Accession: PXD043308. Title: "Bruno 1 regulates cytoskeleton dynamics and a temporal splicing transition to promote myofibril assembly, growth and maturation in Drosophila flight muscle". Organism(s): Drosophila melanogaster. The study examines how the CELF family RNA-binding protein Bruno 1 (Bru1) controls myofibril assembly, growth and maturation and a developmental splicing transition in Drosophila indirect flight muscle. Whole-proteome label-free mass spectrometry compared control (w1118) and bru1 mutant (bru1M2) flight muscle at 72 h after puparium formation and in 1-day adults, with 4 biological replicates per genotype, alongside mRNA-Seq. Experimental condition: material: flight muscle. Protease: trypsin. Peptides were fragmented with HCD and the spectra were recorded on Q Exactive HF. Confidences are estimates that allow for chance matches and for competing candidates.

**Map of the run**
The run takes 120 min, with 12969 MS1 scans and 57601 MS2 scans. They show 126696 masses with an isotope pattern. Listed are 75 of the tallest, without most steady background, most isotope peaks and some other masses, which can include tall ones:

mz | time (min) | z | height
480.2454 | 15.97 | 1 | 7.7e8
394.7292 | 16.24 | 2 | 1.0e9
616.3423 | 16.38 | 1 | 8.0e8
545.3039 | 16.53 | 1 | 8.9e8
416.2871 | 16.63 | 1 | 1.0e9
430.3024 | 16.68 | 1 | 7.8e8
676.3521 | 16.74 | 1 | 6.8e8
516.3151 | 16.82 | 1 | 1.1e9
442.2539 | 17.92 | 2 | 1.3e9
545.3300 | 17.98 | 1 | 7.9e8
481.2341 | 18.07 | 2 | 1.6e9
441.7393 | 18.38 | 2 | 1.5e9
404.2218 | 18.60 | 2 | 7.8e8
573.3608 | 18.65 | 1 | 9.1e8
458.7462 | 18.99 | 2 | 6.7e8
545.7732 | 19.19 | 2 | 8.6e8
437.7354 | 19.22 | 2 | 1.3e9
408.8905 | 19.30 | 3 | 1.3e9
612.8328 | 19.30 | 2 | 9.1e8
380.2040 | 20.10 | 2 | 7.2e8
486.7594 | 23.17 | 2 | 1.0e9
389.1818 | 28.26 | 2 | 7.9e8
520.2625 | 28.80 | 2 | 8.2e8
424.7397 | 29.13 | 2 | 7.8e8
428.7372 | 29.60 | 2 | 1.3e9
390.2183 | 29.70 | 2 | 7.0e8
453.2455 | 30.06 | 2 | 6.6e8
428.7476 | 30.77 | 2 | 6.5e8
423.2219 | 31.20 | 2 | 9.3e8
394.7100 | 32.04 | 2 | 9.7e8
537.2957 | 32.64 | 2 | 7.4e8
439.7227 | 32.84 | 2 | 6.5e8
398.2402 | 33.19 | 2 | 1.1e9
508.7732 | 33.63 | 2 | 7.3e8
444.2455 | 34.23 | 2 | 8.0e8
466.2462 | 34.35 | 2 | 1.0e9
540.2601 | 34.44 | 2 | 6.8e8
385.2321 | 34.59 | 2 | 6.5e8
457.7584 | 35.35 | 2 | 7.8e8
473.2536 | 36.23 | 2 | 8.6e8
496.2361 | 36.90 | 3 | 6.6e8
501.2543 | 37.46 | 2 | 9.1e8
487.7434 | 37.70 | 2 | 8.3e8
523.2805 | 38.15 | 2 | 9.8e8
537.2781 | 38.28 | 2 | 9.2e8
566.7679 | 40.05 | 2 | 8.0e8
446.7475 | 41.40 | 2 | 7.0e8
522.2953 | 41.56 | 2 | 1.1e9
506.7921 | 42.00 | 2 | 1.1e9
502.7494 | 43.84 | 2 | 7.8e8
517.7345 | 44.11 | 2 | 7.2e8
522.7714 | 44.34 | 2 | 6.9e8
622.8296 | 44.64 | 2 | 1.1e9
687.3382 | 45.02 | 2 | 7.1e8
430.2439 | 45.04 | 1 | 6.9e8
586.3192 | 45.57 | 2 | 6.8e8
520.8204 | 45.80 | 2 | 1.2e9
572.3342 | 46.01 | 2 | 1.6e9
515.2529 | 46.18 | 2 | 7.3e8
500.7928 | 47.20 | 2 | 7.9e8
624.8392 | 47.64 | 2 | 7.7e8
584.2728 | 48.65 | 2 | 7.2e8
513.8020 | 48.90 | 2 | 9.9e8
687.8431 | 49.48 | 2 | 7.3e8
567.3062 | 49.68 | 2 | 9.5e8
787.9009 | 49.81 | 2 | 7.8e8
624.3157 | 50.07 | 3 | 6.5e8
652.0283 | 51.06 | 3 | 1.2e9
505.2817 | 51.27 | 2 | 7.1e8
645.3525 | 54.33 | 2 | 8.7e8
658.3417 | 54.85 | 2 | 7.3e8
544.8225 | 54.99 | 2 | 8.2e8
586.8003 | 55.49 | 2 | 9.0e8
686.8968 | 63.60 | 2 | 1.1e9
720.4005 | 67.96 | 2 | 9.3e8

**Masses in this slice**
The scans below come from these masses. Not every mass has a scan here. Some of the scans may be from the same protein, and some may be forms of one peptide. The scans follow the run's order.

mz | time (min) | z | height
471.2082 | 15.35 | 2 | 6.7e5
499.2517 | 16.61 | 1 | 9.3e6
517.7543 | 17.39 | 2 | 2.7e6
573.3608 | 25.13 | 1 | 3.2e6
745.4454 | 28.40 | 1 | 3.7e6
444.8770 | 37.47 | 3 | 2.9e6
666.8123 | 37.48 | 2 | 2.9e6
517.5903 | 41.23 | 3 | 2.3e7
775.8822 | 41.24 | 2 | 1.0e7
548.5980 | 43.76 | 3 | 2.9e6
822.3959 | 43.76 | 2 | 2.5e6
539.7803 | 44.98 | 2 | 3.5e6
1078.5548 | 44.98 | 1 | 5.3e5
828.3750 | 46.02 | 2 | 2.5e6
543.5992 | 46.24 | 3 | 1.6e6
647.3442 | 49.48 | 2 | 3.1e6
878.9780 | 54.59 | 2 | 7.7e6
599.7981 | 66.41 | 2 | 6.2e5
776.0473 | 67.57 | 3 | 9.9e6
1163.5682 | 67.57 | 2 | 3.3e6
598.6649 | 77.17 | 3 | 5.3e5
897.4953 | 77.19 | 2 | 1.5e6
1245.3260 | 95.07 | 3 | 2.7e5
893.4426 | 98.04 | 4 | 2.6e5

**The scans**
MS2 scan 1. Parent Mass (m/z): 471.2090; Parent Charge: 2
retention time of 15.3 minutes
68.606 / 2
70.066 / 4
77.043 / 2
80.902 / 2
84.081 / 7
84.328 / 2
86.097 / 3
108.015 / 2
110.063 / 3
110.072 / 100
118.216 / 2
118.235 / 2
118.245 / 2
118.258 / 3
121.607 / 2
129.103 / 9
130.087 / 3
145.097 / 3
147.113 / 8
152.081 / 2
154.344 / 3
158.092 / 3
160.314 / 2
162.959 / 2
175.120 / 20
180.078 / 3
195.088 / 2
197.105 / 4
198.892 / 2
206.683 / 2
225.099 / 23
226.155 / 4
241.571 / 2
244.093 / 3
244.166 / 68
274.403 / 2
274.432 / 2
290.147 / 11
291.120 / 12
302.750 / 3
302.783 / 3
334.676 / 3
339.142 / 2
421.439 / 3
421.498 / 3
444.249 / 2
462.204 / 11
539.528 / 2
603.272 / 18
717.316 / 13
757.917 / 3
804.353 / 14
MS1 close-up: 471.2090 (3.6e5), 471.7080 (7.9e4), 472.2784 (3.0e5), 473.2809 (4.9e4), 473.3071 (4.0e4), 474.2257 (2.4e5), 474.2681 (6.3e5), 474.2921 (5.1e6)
Peptide call: HSNPSEDR (confident)
Fragment ions:
m/z 110.072: H immonium
m/z 225.099: b2
m/z 175.120: y1
m/z 603.272: y5
m/z 804.353: y7
m/z 717.316: y6
m/z 462.204: precursor-H2O 2+
m/z 290.147: y2
m/z 197.105: a2
m/z 70.066: P immonium
m/z 158.092: y1-NH3
m/z 339.142: b3

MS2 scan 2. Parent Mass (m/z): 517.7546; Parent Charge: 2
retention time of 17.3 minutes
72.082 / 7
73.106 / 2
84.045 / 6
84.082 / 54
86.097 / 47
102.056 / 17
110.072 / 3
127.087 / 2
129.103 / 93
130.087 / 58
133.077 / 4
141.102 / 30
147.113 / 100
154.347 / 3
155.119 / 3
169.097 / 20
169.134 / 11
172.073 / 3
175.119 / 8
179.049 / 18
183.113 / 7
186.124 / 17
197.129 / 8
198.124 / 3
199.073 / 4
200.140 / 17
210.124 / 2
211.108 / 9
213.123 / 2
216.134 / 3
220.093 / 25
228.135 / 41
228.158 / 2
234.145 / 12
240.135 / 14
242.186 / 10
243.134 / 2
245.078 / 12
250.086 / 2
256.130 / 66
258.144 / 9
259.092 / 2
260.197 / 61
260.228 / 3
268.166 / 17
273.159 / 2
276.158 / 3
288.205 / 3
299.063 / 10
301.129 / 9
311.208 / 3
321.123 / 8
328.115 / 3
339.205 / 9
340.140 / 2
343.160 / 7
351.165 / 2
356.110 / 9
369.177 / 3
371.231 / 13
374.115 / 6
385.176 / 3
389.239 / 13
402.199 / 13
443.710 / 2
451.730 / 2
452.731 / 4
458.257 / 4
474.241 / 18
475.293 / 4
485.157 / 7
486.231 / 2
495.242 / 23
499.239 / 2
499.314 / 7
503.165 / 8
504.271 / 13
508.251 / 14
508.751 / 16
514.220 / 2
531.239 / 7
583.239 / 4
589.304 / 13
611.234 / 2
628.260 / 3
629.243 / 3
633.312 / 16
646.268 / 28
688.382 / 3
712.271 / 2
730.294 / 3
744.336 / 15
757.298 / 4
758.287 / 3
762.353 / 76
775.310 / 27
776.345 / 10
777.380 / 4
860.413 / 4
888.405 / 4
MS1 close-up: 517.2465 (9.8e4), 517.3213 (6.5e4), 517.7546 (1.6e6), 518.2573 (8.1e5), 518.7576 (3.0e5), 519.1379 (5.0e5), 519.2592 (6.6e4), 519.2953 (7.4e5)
Peptide call: SEAVGSDEIK (likely); or KADDTDLEK (unlikely)
Fragment ions (top candidate):
m/z 147.113: y1
m/z 129.103: y1-H2O
m/z 260.197: y2
m/z 130.087: y1-NH3
m/z 84.082: K-NH3 immonium
m/z 86.097: L/I immonium
m/z 228.135: int(AVG)
m/z 646.268: b7
m/z 775.310: b8
m/z 474.241: y9 2+
m/z 102.056: E immonium
m/z 508.751: precursor-H2O 2+
m/z 389.239: y3
m/z 504.271: y4
m/z 371.231: y3-H2O
m/z 242.186: y2-H2O
m/z 72.082: V immonium
m/z 531.239: b6
m/z 84.045: E-H2O immonium
m/z 888.405: b9
m/z 199.073: b2-H2O
m/z 757.298: b8-H2O
m/z 628.260: b7-H2O
m/z 369.177: b4-H2O

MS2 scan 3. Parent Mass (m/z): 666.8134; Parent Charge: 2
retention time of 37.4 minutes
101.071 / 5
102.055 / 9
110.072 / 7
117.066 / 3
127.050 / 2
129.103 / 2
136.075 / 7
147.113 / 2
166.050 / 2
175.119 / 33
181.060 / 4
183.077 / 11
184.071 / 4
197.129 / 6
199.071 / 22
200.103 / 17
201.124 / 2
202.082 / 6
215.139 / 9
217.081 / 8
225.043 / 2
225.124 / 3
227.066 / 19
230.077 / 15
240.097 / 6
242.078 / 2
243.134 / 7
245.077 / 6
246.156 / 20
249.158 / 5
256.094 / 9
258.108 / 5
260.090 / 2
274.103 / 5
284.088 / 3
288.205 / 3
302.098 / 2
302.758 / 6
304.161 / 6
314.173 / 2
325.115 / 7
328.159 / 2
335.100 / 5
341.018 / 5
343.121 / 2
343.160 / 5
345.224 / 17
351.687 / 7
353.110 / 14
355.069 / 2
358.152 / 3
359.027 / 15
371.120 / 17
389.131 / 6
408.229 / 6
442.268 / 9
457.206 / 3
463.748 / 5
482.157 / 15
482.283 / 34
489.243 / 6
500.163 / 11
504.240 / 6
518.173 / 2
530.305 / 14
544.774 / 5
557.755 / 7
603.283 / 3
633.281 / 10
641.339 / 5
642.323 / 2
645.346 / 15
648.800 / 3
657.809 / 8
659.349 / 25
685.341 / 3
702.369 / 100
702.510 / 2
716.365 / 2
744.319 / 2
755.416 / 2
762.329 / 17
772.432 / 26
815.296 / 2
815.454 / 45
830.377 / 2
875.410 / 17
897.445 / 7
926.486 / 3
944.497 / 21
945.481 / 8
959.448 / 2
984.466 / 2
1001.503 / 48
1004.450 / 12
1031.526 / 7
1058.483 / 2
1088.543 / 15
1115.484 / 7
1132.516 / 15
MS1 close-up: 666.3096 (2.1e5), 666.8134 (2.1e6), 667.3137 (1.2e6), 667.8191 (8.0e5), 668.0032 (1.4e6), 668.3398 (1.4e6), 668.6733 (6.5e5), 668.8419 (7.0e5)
Peptide call: EDGSELGYHVAR (confident)
Fragment ions:
m/z 702.369: y6
m/z 815.454: y7
m/z 482.283: y4
m/z 175.119: y1
m/z 944.497: y8
m/z 246.156: y2
m/z 227.066: b2-H2O
m/z 345.224: y3
m/z 371.120: b4-H2O
m/z 645.346: y5
m/z 1088.543: y10
m/z 500.163: b5-H2O
m/z 102.055: a1
m/z 215.139: int(EL-CO)
m/z 657.809: precursor-H2O 2+
m/z 217.081: a2
m/z 136.075: Y immonium
m/z 243.134: int(EL)
m/z 351.687: y6 2+
m/z 110.072: H immonium
m/z 1031.526: y9
m/z 408.229: y7 2+
m/z 389.131: b4
m/z 245.077: b2
m/z 544.774: y10 2+
m/z 463.748: y8-H2O 2+
m/z 274.103: a3
m/z 284.088: b3-H2O
m/z 225.124: int(EL-H2O)
m/z 685.341: y6-NH3
m/z 358.152: int(GYH)
m/z 926.486: y8-H2O
m/z 302.098: b3
m/z 518.173: b5
m/z 260.090: int(DGS)
m/z 242.078: int(DGS-H2O)

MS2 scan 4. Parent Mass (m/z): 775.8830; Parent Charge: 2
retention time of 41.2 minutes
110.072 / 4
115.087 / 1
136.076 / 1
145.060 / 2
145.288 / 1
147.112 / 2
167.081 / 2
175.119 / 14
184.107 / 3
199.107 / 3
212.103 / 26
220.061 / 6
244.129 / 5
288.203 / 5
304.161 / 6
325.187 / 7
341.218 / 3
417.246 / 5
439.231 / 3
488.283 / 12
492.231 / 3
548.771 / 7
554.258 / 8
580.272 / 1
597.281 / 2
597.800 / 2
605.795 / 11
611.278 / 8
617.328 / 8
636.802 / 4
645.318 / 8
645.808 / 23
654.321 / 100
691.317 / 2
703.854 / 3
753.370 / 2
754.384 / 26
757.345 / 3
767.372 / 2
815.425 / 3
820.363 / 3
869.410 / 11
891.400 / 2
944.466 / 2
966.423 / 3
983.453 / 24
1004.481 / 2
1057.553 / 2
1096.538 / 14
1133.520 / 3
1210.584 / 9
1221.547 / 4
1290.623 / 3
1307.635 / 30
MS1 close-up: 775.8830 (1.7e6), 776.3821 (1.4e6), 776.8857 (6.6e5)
Peptide call: SGVPNLNDHEAIER (confident)
Fragment ions:
m/z 654.321: y11 2+
m/z 1307.635: y11
m/z 754.384: y6
m/z 212.103: int(PN)
m/z 983.453: y8
m/z 645.808: y11-NH3 2+
m/z 175.119: y1
m/z 1096.538: y9
m/z 488.283: y4
m/z 869.410: y7
m/z 605.795: y10 2+
m/z 1210.584: y10
m/z 645.318: y11-H2O 2+
m/z 554.258: int(PNLND)
m/z 617.328: y5
m/z 325.187: int(PNL)
m/z 548.771: y9 2+
m/z 304.161: y2
m/z 244.129: b3
m/z 417.246: y3
m/z 110.072: H immonium
m/z 439.231: int(PNLN)
m/z 184.107: int(PN-CO)
m/z 492.231: y8 2+
m/z 703.854: y12 2+
m/z 966.423: y8-NH3
m/z 145.060: b2
m/z 691.317: int(PNLNDH)
m/z 767.372: precursor-NH3 2+
m/z 597.281: y10-NH3 2+

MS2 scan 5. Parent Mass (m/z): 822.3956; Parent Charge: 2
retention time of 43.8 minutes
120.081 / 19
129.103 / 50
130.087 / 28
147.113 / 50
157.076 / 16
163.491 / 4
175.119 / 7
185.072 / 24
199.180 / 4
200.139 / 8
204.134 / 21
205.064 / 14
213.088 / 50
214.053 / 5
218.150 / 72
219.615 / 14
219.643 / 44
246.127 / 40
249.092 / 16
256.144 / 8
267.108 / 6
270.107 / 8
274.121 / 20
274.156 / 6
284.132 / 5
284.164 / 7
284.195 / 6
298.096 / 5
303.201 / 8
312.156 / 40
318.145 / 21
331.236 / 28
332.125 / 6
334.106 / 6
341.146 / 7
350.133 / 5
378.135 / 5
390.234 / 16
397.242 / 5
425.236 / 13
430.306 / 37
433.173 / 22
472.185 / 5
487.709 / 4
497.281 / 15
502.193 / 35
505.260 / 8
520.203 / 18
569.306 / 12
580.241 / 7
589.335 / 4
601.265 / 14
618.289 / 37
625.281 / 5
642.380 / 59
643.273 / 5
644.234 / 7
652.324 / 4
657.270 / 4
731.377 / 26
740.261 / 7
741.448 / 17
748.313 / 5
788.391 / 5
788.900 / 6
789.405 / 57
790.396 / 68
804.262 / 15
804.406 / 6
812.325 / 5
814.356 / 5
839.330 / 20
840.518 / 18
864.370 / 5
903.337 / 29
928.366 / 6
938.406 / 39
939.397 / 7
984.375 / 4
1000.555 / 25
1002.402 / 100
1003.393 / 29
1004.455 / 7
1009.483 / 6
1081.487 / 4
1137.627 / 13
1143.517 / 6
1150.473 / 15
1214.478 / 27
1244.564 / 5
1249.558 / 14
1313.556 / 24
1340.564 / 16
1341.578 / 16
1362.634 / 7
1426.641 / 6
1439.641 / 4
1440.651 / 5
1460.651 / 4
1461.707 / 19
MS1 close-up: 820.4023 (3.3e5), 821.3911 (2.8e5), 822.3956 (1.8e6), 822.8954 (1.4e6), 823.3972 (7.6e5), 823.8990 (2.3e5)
Peptide call: TM[Oxidation]EEHC[Carbamidomethyl]VVPDVIAK (confident)
Fragment ions:
m/z 1002.402: b8
m/z 218.150: y2
m/z 790.396: precursor-CH4SO 2+
m/z 642.380: y6
m/z 129.103: y1-H2O
m/z 147.113: y1
m/z 312.156: int(VPD)
m/z 938.406: b8-CH4SO
m/z 430.306: y4
m/z 903.337: b7
m/z 130.087: y1-NH3
m/z 331.236: y3
m/z 1214.478: b10
m/z 1000.555: y9
m/z 1313.556: b11
m/z 840.518: y8
m/z 741.448: y7
m/z 249.092: b2
m/z 804.262: b6
m/z 1249.558: b11-CH4SO
m/z 1137.627: y10
m/z 569.306: y10 2+
m/z 200.139: y2-H2O
m/z 644.234: b5
m/z 1362.634: b12-CH4SO
m/z 580.241: b5-CH4SO
m/z 1426.641: b12
m/z 378.135: b3
m/z 350.133: a3
m/z 657.270: b11 2+
m/z 984.375: b8-H2O

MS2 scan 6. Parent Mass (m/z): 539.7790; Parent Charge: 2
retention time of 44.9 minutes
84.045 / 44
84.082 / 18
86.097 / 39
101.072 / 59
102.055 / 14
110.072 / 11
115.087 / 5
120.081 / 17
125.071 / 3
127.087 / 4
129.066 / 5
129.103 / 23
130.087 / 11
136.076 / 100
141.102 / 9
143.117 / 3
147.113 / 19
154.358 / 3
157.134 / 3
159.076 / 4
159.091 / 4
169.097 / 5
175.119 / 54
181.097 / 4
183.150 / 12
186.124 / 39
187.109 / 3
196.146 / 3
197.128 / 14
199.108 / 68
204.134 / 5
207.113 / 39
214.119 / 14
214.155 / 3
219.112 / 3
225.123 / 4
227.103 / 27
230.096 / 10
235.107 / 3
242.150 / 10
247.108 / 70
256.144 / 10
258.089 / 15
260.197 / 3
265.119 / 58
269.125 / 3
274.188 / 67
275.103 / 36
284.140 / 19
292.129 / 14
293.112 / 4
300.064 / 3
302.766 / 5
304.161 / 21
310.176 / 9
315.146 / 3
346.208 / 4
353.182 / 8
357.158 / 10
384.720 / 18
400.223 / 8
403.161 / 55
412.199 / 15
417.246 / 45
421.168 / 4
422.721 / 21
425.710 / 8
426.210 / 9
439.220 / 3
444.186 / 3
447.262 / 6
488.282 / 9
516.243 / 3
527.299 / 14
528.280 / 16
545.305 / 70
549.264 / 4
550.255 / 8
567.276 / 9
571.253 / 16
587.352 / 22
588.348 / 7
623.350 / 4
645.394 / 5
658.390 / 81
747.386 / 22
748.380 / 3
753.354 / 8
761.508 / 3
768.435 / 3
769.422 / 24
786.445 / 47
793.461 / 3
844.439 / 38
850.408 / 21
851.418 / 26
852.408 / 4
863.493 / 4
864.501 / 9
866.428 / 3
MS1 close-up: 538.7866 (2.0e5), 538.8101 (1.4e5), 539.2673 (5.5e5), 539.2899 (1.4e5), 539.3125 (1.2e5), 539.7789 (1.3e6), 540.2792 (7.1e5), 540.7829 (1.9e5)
Peptide call: EYQLQLER (confident)
Fragment ions:
m/z 136.076: Y immonium
m/z 658.390: y5
m/z 545.305: y4
m/z 101.072: Q immonium
m/z 265.119: a2
m/z 403.161: b3-H2O
m/z 175.119: y1
m/z 786.445: y6
m/z 417.246: y3
m/z 84.045: E-H2O immonium
m/z 86.097: L/I immonium
m/z 275.103: b2-H2O
m/z 769.422: y6-NH3
m/z 304.161: y2
m/z 384.720: y6-H2O 2+
m/z 528.280: y4-NH3
m/z 527.299: y4-H2O
m/z 292.129: int(YQ)
m/z 102.055: a1
m/z 242.150: int(QL)
m/z 400.223: y3-NH3
m/z 293.112: b2
m/z 421.168: b3
m/z 516.243: b4-H2O
m/z 768.435: y6-H2O
m/z 214.155: int(QL-CO)
Probable co-eluting peptide: AYPC[Carbamidomethyl]VVDVR, charge 2, m/z 539.77; its peaks: b2 235.107, y2 274.188, y4 488.282, y5 587.352, y6 747.386, y7 844.439

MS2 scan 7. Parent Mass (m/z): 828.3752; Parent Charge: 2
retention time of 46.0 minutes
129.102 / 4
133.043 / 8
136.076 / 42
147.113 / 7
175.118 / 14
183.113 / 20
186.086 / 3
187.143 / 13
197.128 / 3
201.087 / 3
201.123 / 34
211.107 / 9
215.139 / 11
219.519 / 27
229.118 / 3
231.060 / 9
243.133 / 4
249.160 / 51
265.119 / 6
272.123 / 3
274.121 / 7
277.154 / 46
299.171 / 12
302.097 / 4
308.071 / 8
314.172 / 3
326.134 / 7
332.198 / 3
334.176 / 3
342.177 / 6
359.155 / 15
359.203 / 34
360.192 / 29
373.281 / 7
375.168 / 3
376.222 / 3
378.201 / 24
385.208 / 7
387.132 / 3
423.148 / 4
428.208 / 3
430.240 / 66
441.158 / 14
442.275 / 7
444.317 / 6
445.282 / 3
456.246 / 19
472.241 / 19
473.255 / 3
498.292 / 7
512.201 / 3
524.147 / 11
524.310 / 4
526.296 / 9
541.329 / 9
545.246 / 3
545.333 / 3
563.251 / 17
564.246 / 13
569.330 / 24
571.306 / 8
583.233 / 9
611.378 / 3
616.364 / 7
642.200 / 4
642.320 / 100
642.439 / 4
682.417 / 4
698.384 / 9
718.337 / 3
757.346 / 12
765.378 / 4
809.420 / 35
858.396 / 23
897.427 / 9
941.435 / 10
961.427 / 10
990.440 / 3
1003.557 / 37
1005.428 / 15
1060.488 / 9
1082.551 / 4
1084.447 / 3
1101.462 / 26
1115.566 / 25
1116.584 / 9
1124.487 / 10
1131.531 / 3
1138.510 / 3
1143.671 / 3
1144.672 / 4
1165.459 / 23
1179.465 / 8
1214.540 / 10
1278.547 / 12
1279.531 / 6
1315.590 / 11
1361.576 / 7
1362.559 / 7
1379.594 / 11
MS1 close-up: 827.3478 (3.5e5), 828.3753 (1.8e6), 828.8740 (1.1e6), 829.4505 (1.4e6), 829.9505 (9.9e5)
Peptide call: LYTLC[Carbamidomethyl]M[Oxidation]TDPDAPSR (confident)
Fragment ions:
m/z 642.320: y6
m/z 430.240: y4
m/z 249.160: a2
m/z 277.154: b2
m/z 136.076: Y immonium
m/z 359.203: y3
m/z 360.192: b3-H2O
m/z 1101.462: y10-CH4SO
m/z 378.201: b3
m/z 858.396: y8
m/z 1165.459: y10
m/z 1005.428: y9
m/z 175.118: y1
m/z 187.143: int(TL-CO)
m/z 757.346: y7
m/z 1278.547: y11
m/z 215.139: int(TL)
m/z 1315.590: y12-CH4SO
m/z 1379.594: y12
m/z 524.147: int(C[Carbamidomethyl]M[Oxidation]TD)
m/z 941.435: y9-CH4SO
m/z 1214.540: y11-CH4SO
m/z 583.233: y10 2+
m/z 133.043: C(cam) immonium
m/z 308.071: int(C[Carbamidomethyl]M[Oxidation])
m/z 1362.559: y12-NH3
m/z 274.121: int(LC[Carbamidomethyl])
m/z 1361.576: y12-H2O
m/z 1279.531: b11-H2O
m/z 342.177: y3-NH3
m/z 265.119: int(YT)
m/z 197.128: int(TL-H2O)
m/z 375.168: int(TLC[Carbamidomethyl])

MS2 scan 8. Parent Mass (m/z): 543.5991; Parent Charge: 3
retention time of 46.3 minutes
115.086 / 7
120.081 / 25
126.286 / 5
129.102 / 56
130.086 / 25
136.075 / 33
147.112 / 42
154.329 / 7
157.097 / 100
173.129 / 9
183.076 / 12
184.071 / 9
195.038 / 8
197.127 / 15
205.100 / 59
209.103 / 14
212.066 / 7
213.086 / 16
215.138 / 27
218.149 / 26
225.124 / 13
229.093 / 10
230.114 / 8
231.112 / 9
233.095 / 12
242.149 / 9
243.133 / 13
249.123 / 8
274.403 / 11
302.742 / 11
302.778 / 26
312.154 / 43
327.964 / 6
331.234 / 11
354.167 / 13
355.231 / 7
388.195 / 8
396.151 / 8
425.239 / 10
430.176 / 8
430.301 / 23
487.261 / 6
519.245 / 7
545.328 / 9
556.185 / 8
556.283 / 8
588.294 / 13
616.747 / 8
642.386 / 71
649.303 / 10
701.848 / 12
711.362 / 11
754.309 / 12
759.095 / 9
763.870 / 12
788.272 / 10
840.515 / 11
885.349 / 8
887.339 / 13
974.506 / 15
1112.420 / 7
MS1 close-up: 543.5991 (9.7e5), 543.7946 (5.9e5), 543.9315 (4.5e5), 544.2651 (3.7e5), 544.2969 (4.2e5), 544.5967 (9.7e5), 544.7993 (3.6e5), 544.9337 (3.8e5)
Peptide call: TMEEHC[Carbamidomethyl]VVPDVIAK at M+1 (confident)
Fragment ions:
m/z 642.386: y6
m/z 205.100: a2
m/z 129.102: y1-H2O
m/z 312.154: int(VPD)
m/z 147.112: y1
m/z 218.149: y2
m/z 130.086: y1-NH3
m/z 430.301: y4
m/z 887.339: b7
m/z 763.870: y13 2+
m/z 233.095: b2
m/z 840.515: y8
m/z 331.234: y3
m/z 425.239: int(PDVI)
m/z 788.272: b6
m/z 545.328: y5
m/z 396.151: int(EEH)
m/z 556.185: int(EEHC[Carbamidomethyl])

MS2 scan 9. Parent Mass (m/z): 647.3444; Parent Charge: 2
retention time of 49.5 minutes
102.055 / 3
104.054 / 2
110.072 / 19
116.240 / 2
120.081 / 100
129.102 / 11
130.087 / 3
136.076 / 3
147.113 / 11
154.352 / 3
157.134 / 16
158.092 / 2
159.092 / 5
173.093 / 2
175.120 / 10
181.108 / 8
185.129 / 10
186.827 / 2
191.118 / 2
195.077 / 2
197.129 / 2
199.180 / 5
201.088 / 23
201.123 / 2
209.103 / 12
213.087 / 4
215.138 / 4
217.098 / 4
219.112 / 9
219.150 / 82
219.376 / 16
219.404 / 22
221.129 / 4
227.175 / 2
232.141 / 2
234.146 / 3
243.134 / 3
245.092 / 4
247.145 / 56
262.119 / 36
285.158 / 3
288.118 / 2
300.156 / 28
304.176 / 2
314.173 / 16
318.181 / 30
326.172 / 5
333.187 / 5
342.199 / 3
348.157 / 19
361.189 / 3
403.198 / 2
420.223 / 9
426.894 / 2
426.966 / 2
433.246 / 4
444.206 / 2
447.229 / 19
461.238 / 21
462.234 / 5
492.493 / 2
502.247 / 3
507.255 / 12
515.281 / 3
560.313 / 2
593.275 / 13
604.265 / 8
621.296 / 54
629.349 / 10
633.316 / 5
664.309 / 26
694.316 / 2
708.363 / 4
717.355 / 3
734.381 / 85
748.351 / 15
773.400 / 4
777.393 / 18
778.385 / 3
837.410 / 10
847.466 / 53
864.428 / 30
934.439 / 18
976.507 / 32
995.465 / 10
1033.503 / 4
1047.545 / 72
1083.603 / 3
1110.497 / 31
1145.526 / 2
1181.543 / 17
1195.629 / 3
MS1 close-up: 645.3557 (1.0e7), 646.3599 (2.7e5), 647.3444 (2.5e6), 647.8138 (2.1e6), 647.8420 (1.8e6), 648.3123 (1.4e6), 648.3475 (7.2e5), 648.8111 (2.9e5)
Peptide call: VFAEIINSSTGR (confident)
Fragment ions:
m/z 120.081: F immonium
m/z 734.381: y7
m/z 219.150: a2
m/z 1047.545: y10
m/z 247.145: b2
m/z 621.296: y6
m/z 847.466: y8
m/z 976.507: y9
m/z 318.181: b3
m/z 201.088: int(AE)
m/z 461.238: int(FAEI)
m/z 447.229: b4
m/z 348.157: int(FAE)
m/z 314.173: int(AEI)
m/z 507.255: y5
m/z 175.120: y1
m/z 219.112: int(FA)
m/z 420.223: y4
m/z 604.265: y6-NH3
m/z 199.180: int(II-CO)
m/z 333.187: y3
m/z 215.138: int(EI-CO)
m/z 717.355: y7-NH3
m/z 102.055: E immonium
m/z 243.134: int(EI)
m/z 560.313: b5
m/z 191.118: int(FA-CO)
m/z 227.175: int(II)
m/z 232.141: y2
m/z 173.093: int(AE-CO)
m/z 403.198: y4-NH3
m/z 158.092: y1-NH3

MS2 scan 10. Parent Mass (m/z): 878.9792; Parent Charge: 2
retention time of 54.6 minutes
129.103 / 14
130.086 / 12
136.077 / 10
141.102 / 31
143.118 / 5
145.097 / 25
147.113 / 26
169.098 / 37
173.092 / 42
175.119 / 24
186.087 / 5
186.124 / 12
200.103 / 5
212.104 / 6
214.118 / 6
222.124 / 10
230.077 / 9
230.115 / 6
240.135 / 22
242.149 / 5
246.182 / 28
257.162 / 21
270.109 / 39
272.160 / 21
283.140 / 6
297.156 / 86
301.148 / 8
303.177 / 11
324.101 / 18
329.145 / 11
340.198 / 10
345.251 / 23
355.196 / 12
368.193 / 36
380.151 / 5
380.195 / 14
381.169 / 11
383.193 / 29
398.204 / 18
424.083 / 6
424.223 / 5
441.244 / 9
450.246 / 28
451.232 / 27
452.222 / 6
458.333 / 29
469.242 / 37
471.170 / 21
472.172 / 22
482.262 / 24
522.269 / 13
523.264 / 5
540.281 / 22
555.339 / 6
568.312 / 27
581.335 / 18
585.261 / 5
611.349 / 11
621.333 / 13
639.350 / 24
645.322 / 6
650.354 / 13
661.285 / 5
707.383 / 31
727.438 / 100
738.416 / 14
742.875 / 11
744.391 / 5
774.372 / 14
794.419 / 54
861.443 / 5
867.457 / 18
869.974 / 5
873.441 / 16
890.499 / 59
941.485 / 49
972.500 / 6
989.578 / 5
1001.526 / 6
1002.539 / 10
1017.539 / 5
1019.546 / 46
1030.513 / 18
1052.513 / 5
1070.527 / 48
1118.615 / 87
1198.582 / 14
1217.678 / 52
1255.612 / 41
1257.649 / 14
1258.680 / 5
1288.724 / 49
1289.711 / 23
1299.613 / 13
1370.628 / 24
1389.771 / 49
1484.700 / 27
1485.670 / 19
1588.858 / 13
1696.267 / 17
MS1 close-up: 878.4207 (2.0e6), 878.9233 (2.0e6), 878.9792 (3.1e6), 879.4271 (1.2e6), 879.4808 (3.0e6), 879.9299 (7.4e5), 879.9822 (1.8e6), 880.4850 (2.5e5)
Peptide call: APAQTAVVEYPGDIVVK (confident)
Fragment ions:
m/z 727.438: y7
m/z 1118.615: y10
m/z 297.156: int(PAQ)
m/z 890.499: y8
m/z 1217.678: y11
m/z 1389.771: y13
m/z 1288.724: y12
m/z 1019.546: y9
m/z 173.092: int(TA)
m/z 270.109: int(PGD)
m/z 169.098: b2
m/z 469.242: b5
m/z 368.193: b4
m/z 141.102: a2
m/z 383.193: int(PGDI)
m/z 458.333: y4
m/z 246.182: y2
m/z 451.232: b5-H2O
m/z 568.312: int(PAQTAV)
m/z 147.113: y1
m/z 145.097: int(TA-CO)
m/z 482.262: int(PGDIV)
m/z 639.350: b7
m/z 345.251: y3
m/z 540.281: b6
m/z 240.135: b3
m/z 272.160: int(TAV)
m/z 398.204: int(PAQT)
m/z 581.335: int(PGDIVV)
m/z 867.457: b9
m/z 1030.513: b10
m/z 129.103: y1-H2O
m/z 738.416: b8
m/z 621.333: b7-H2O
m/z 522.269: b6-H2O
m/z 1299.613: b13
m/z 1588.858: y15
m/z 130.086: y1-NH3
m/z 611.349: a7
m/z 340.198: a4
m/z 136.077: Y immonium
m/z 222.124: b3-H2O
m/z 441.244: a5
m/z 212.104: int(QT-H2O)
m/z 452.222: b5-NH3
m/z 1001.526: y9-H2O
m/z 230.115: int(QT)
m/z 200.103: int(AQ)
m/z 869.974: precursor-H2O 2+

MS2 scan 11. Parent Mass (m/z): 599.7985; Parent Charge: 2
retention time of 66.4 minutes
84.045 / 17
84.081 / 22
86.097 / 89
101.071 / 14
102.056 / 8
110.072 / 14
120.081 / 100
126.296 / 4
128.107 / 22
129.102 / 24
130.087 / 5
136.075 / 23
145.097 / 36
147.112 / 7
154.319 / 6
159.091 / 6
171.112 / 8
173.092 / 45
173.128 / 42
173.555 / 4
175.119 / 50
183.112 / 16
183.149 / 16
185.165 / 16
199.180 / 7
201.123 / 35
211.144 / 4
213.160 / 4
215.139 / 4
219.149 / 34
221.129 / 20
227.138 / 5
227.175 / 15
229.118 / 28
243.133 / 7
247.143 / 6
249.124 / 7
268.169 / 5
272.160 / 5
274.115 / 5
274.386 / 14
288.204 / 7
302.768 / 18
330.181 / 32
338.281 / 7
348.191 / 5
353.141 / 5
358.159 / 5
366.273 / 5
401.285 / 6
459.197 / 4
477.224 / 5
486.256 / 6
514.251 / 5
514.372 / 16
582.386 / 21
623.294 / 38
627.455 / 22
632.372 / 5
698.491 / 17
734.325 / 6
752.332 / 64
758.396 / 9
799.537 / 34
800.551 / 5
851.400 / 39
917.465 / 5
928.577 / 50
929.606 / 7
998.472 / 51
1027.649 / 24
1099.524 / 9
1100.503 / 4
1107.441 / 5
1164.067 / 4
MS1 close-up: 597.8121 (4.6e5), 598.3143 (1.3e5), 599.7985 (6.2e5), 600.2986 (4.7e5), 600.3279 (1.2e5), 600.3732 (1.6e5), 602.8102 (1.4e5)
Peptide call: VTFVEFWDR (confident)
Fragment ions:
m/z 120.081: F immonium
m/z 752.332: y5
m/z 998.472: y7
m/z 175.119: y1
m/z 173.128: a2
m/z 851.400: y6
m/z 623.294: y4
m/z 201.123: b2
m/z 330.181: b3-H2O
m/z 84.045: E-H2O immonium
m/z 183.112: b2-H2O
m/z 1099.524: y8
m/z 102.056: E immonium
m/z 734.325: y5-H2O
m/z 159.091: W immonium
m/z 348.191: b3
m/z 459.197: y3-NH3
Probable co-eluting peptide: TAVETAILLLR, charge 2, m/z 600.37; its peaks: b2 173.092, b3 272.160, y2 288.204, y3 401.285, y4 514.372, y5 627.455, y6 698.491, y7 799.537, y8 928.577, y9 1027.649

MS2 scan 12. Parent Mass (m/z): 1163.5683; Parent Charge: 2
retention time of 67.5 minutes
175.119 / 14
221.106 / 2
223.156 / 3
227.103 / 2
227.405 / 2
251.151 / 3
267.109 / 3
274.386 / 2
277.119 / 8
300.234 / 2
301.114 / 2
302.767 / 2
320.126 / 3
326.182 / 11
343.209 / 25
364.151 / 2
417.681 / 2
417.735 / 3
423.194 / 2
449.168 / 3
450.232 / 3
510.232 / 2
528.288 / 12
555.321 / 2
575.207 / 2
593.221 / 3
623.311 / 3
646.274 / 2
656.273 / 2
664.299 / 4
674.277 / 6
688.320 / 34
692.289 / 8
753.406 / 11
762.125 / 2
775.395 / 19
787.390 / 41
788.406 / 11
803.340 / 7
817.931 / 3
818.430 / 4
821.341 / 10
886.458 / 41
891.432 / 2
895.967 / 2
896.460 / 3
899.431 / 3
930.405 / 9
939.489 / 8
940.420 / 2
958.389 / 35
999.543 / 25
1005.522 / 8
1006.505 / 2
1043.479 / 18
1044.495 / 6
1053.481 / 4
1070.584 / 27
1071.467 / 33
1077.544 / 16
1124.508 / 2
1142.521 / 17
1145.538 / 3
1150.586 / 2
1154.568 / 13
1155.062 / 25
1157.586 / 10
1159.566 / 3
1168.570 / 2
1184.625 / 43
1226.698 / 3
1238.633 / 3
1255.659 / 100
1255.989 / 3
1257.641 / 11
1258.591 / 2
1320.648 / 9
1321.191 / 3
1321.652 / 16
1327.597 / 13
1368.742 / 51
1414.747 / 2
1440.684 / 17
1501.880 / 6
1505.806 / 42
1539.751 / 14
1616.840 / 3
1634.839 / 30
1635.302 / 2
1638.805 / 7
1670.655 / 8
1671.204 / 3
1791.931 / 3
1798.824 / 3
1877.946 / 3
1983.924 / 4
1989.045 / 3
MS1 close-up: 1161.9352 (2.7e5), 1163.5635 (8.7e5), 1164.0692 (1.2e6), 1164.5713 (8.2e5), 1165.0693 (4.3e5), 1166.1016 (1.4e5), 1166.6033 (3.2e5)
Peptide call: GDFESGVEHLANAIVVC[Carbamidomethyl]GQPAR (confident)
Fragment ions:
m/z 1255.659: y12
m/z 1368.742: y13
m/z 1184.625: y11
m/z 1505.806: y14
m/z 787.390: y7
m/z 886.458: y8
m/z 958.389: b9
m/z 688.320: y6
m/z 1071.467: b10
m/z 1634.839: y15
m/z 1070.584: y10
m/z 343.209: y3
m/z 1155.062: precursor-NH3 2+
m/z 999.543: y9
m/z 1043.479: a10
m/z 1142.521: b11
m/z 1440.684: b14
m/z 1077.544: y20 2+
m/z 175.119: y1
m/z 1539.751: b15
m/z 1154.568: precursor-H2O 2+
m/z 1327.597: b13
m/z 528.288: y5
m/z 753.406: y14 2+
m/z 326.182: y3-NH3
m/z 821.341: b8
m/z 939.489: y18 2+
m/z 692.289: b7
m/z 277.119: int(FE)
m/z 1638.805: b16
m/z 674.277: b7-H2O
m/z 1983.924: b19
m/z 664.299: b13 2+
m/z 818.430: y15 2+ iso1
m/z 1053.481: b10-H2O
m/z 267.109: int(EH)
m/z 1877.946: y18
m/z 251.151: int(HL)
m/z 593.221: b6
m/z 817.931: y15 2+
m/z 320.126: b3
m/z 449.168: b4
m/z 223.156: int(HL-CO)
m/z 1616.840: y15-H2O
m/z 1798.824: b17
m/z 1238.633: y12-NH3
m/z 1124.508: b11-H2O
m/z 895.967: y17 2+
m/z 364.151: int(FES)
m/z 575.207: b6-H2O

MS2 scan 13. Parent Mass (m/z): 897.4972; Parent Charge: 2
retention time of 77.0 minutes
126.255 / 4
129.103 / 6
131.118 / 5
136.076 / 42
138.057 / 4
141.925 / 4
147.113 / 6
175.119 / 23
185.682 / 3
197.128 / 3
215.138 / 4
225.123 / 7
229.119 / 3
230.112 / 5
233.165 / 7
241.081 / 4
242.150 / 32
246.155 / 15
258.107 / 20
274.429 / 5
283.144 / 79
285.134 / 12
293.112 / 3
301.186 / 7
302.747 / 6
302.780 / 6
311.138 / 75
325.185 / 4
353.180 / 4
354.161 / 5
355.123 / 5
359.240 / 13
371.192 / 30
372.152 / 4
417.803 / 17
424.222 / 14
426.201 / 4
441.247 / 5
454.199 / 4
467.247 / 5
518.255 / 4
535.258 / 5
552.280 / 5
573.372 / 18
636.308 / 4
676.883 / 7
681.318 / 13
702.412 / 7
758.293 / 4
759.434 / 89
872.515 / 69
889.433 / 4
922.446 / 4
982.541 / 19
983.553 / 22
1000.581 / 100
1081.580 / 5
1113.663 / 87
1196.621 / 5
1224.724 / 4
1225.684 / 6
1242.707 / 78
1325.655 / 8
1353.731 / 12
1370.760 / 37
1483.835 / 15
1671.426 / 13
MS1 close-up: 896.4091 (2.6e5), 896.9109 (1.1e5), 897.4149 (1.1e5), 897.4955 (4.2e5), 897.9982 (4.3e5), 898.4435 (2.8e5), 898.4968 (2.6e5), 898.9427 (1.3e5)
Peptide call: YFLQEIQLGETLIAR (confident)
Fragment ions:
m/z 1000.581: y9
m/z 759.434: y7
m/z 1113.663: y10
m/z 283.144: a2
m/z 1242.707: y11
m/z 311.138: b2
m/z 872.515: y8
m/z 136.076: Y immonium
m/z 1370.760: y12
m/z 242.150: int(LQ)
m/z 371.192: int(LQE)
m/z 175.119: y1
m/z 983.553: y9-NH3
m/z 573.372: y5
m/z 1483.835: y13
m/z 246.155: y2
m/z 424.222: b3
m/z 359.240: y3
m/z 681.318: b5
m/z 1353.731: y12-NH3
m/z 702.412: y6
m/z 676.883: y12-H2O 2+
m/z 1225.684: y11-NH3
m/z 535.258: b4-NH3
m/z 552.280: b4
m/z 215.138: int(TL)
m/z 353.180: int(LQE-H2O)
m/z 197.128: int(TL-H2O)
Probable co-eluting peptide: QENVEDVLEYYLGPK, charge 2, m/z 898.44; its peaks: y1 147.113, b2 258.107, y3 301.186, b3 372.152, y10 1196.621, y11 1325.655

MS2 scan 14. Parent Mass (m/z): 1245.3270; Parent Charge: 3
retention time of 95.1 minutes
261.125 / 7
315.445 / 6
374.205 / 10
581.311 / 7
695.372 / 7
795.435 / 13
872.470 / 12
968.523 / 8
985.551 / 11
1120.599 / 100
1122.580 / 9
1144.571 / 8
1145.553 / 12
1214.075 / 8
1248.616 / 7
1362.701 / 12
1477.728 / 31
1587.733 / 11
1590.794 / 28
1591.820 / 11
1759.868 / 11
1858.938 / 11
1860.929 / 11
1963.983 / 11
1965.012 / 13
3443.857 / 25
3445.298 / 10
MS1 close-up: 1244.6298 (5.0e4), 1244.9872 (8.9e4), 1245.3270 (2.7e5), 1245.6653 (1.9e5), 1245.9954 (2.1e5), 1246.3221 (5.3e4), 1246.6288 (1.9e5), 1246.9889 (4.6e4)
Peptide call: AGNLFQQLILQSGTALNPYLIDNQPLDTLSTFAR at M+1 (probable)
Fragment ions:
m/z 1120.599: y10
m/z 1477.728: y13
m/z 1590.794: y14
m/z 795.435: y7
m/z 1362.701: y12
m/z 872.470: b8
m/z 1963.983: y17
m/z 985.551: b9
m/z 374.205: int(PYL)
m/z 1122.580: y20-H2O 2+
m/z 968.523: b9-NH3
m/z 581.311: y5
m/z 261.125: int(PY)

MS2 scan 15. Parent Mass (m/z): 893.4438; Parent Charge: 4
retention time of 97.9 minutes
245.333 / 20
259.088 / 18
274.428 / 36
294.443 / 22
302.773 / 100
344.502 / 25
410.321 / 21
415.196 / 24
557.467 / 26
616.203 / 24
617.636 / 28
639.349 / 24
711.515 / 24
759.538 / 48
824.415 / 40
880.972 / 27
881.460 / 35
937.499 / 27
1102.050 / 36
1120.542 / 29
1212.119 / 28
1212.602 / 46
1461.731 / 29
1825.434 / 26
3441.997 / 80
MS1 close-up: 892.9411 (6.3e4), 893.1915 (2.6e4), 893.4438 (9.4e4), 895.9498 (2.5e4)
Peptide call: EVQQNFAESLGYAEEIIWDLLSHEQHDVLR at M+2 (probable)
Fragment ions:
m/z 824.415: y13 2+
m/z 1102.050: y18 2+
m/z 1461.731: y12
m/z 1120.542: y9
m/z 1212.119: y20 2+
m/z 937.499: y15 2+
m/z 880.972: y14 2+
m/z 639.349: y5
m/z 415.196: int(IWD)

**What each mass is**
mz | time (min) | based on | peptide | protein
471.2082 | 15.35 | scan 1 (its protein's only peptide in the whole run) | HSNPSEDR | Pld3 (rests on one peptide)
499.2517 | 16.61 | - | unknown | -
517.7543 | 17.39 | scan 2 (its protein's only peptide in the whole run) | SEAVGSDEIK (uncertain) | e(y)3, if the peptide is right (rests on one peptide)
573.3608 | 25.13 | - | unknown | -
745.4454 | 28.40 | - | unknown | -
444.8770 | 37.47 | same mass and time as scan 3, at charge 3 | EDGSELGYHVAR | mRpL49
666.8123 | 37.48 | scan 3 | EDGSELGYHVAR | mRpL49
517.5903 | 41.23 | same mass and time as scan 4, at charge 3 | SGVPNLNDHEAIER | Tom20
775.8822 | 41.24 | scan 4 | SGVPNLNDHEAIER | Tom20
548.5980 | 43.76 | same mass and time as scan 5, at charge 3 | TM[Oxidation]EEHC[Carbamidomethyl]VVPDVIAK | GH25425p (Q9VK60)
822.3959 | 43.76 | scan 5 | TM[Oxidation]EEHC[Carbamidomethyl]VVPDVIAK | GH25425p (Q9VK60)
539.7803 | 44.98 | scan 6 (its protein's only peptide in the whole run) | EYQLQLER | Glt (rests on one peptide)
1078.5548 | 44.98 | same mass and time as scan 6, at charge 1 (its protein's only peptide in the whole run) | EYQLQLER | Glt (rests on one peptide)
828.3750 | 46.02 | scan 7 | LYTLC[Carbamidomethyl]M[Oxidation]TDPDAPSR | GH25425p (Q9VK60)
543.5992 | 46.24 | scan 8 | TMEEHC[Carbamidomethyl]VVPDVIAK at M+1 | GH25425p (Q9VK60)
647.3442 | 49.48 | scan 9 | VFAEIINSSTGR | Hibadh
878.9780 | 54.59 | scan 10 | APAQTAVVEYPGDIVVK | GH25425p (Q9VK60)
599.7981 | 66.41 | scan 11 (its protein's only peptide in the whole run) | VTFVEFWDR | Tsp42Ea (rests on one peptide)
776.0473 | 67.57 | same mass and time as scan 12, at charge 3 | GDFESGVEHLANAIVVC[Carbamidomethyl]GQPAR | Tom20
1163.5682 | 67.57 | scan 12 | GDFESGVEHLANAIVVC[Carbamidomethyl]GQPAR | Tom20
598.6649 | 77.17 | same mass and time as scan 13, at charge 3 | YFLQEIQLGETLIAR | Tom20
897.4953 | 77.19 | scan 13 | YFLQEIQLGETLIAR | Tom20
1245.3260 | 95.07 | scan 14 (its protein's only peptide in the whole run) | AGNLFQQLILQSGTALNPYLIDNQPLDTLSTFAR at M+1 | Glt (rests on one peptide)
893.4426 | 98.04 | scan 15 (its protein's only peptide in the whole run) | EVQQNFAESLGYAEEIIWDLLSHEQHDVLR at M+2 | pst (rests on one peptide)

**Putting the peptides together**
- Scans 4, 12 and 13: 3 peptides of LD34461p (Tom20, Q95RF6). These scans cover residues 56-106 of its 171 residues.
- Scans 5, 7, 8 and 10: 3 peptides of GH25425p (Dmel\CG6180, Q9VK60). These scans cover residues 79-109 and 134-147 of its 257 residues.
- Scans 6 and 14: 2 peptides of Glutactin (Glt, P33438). These scans cover residues 261-294 and 835-842 of its 1026 residues.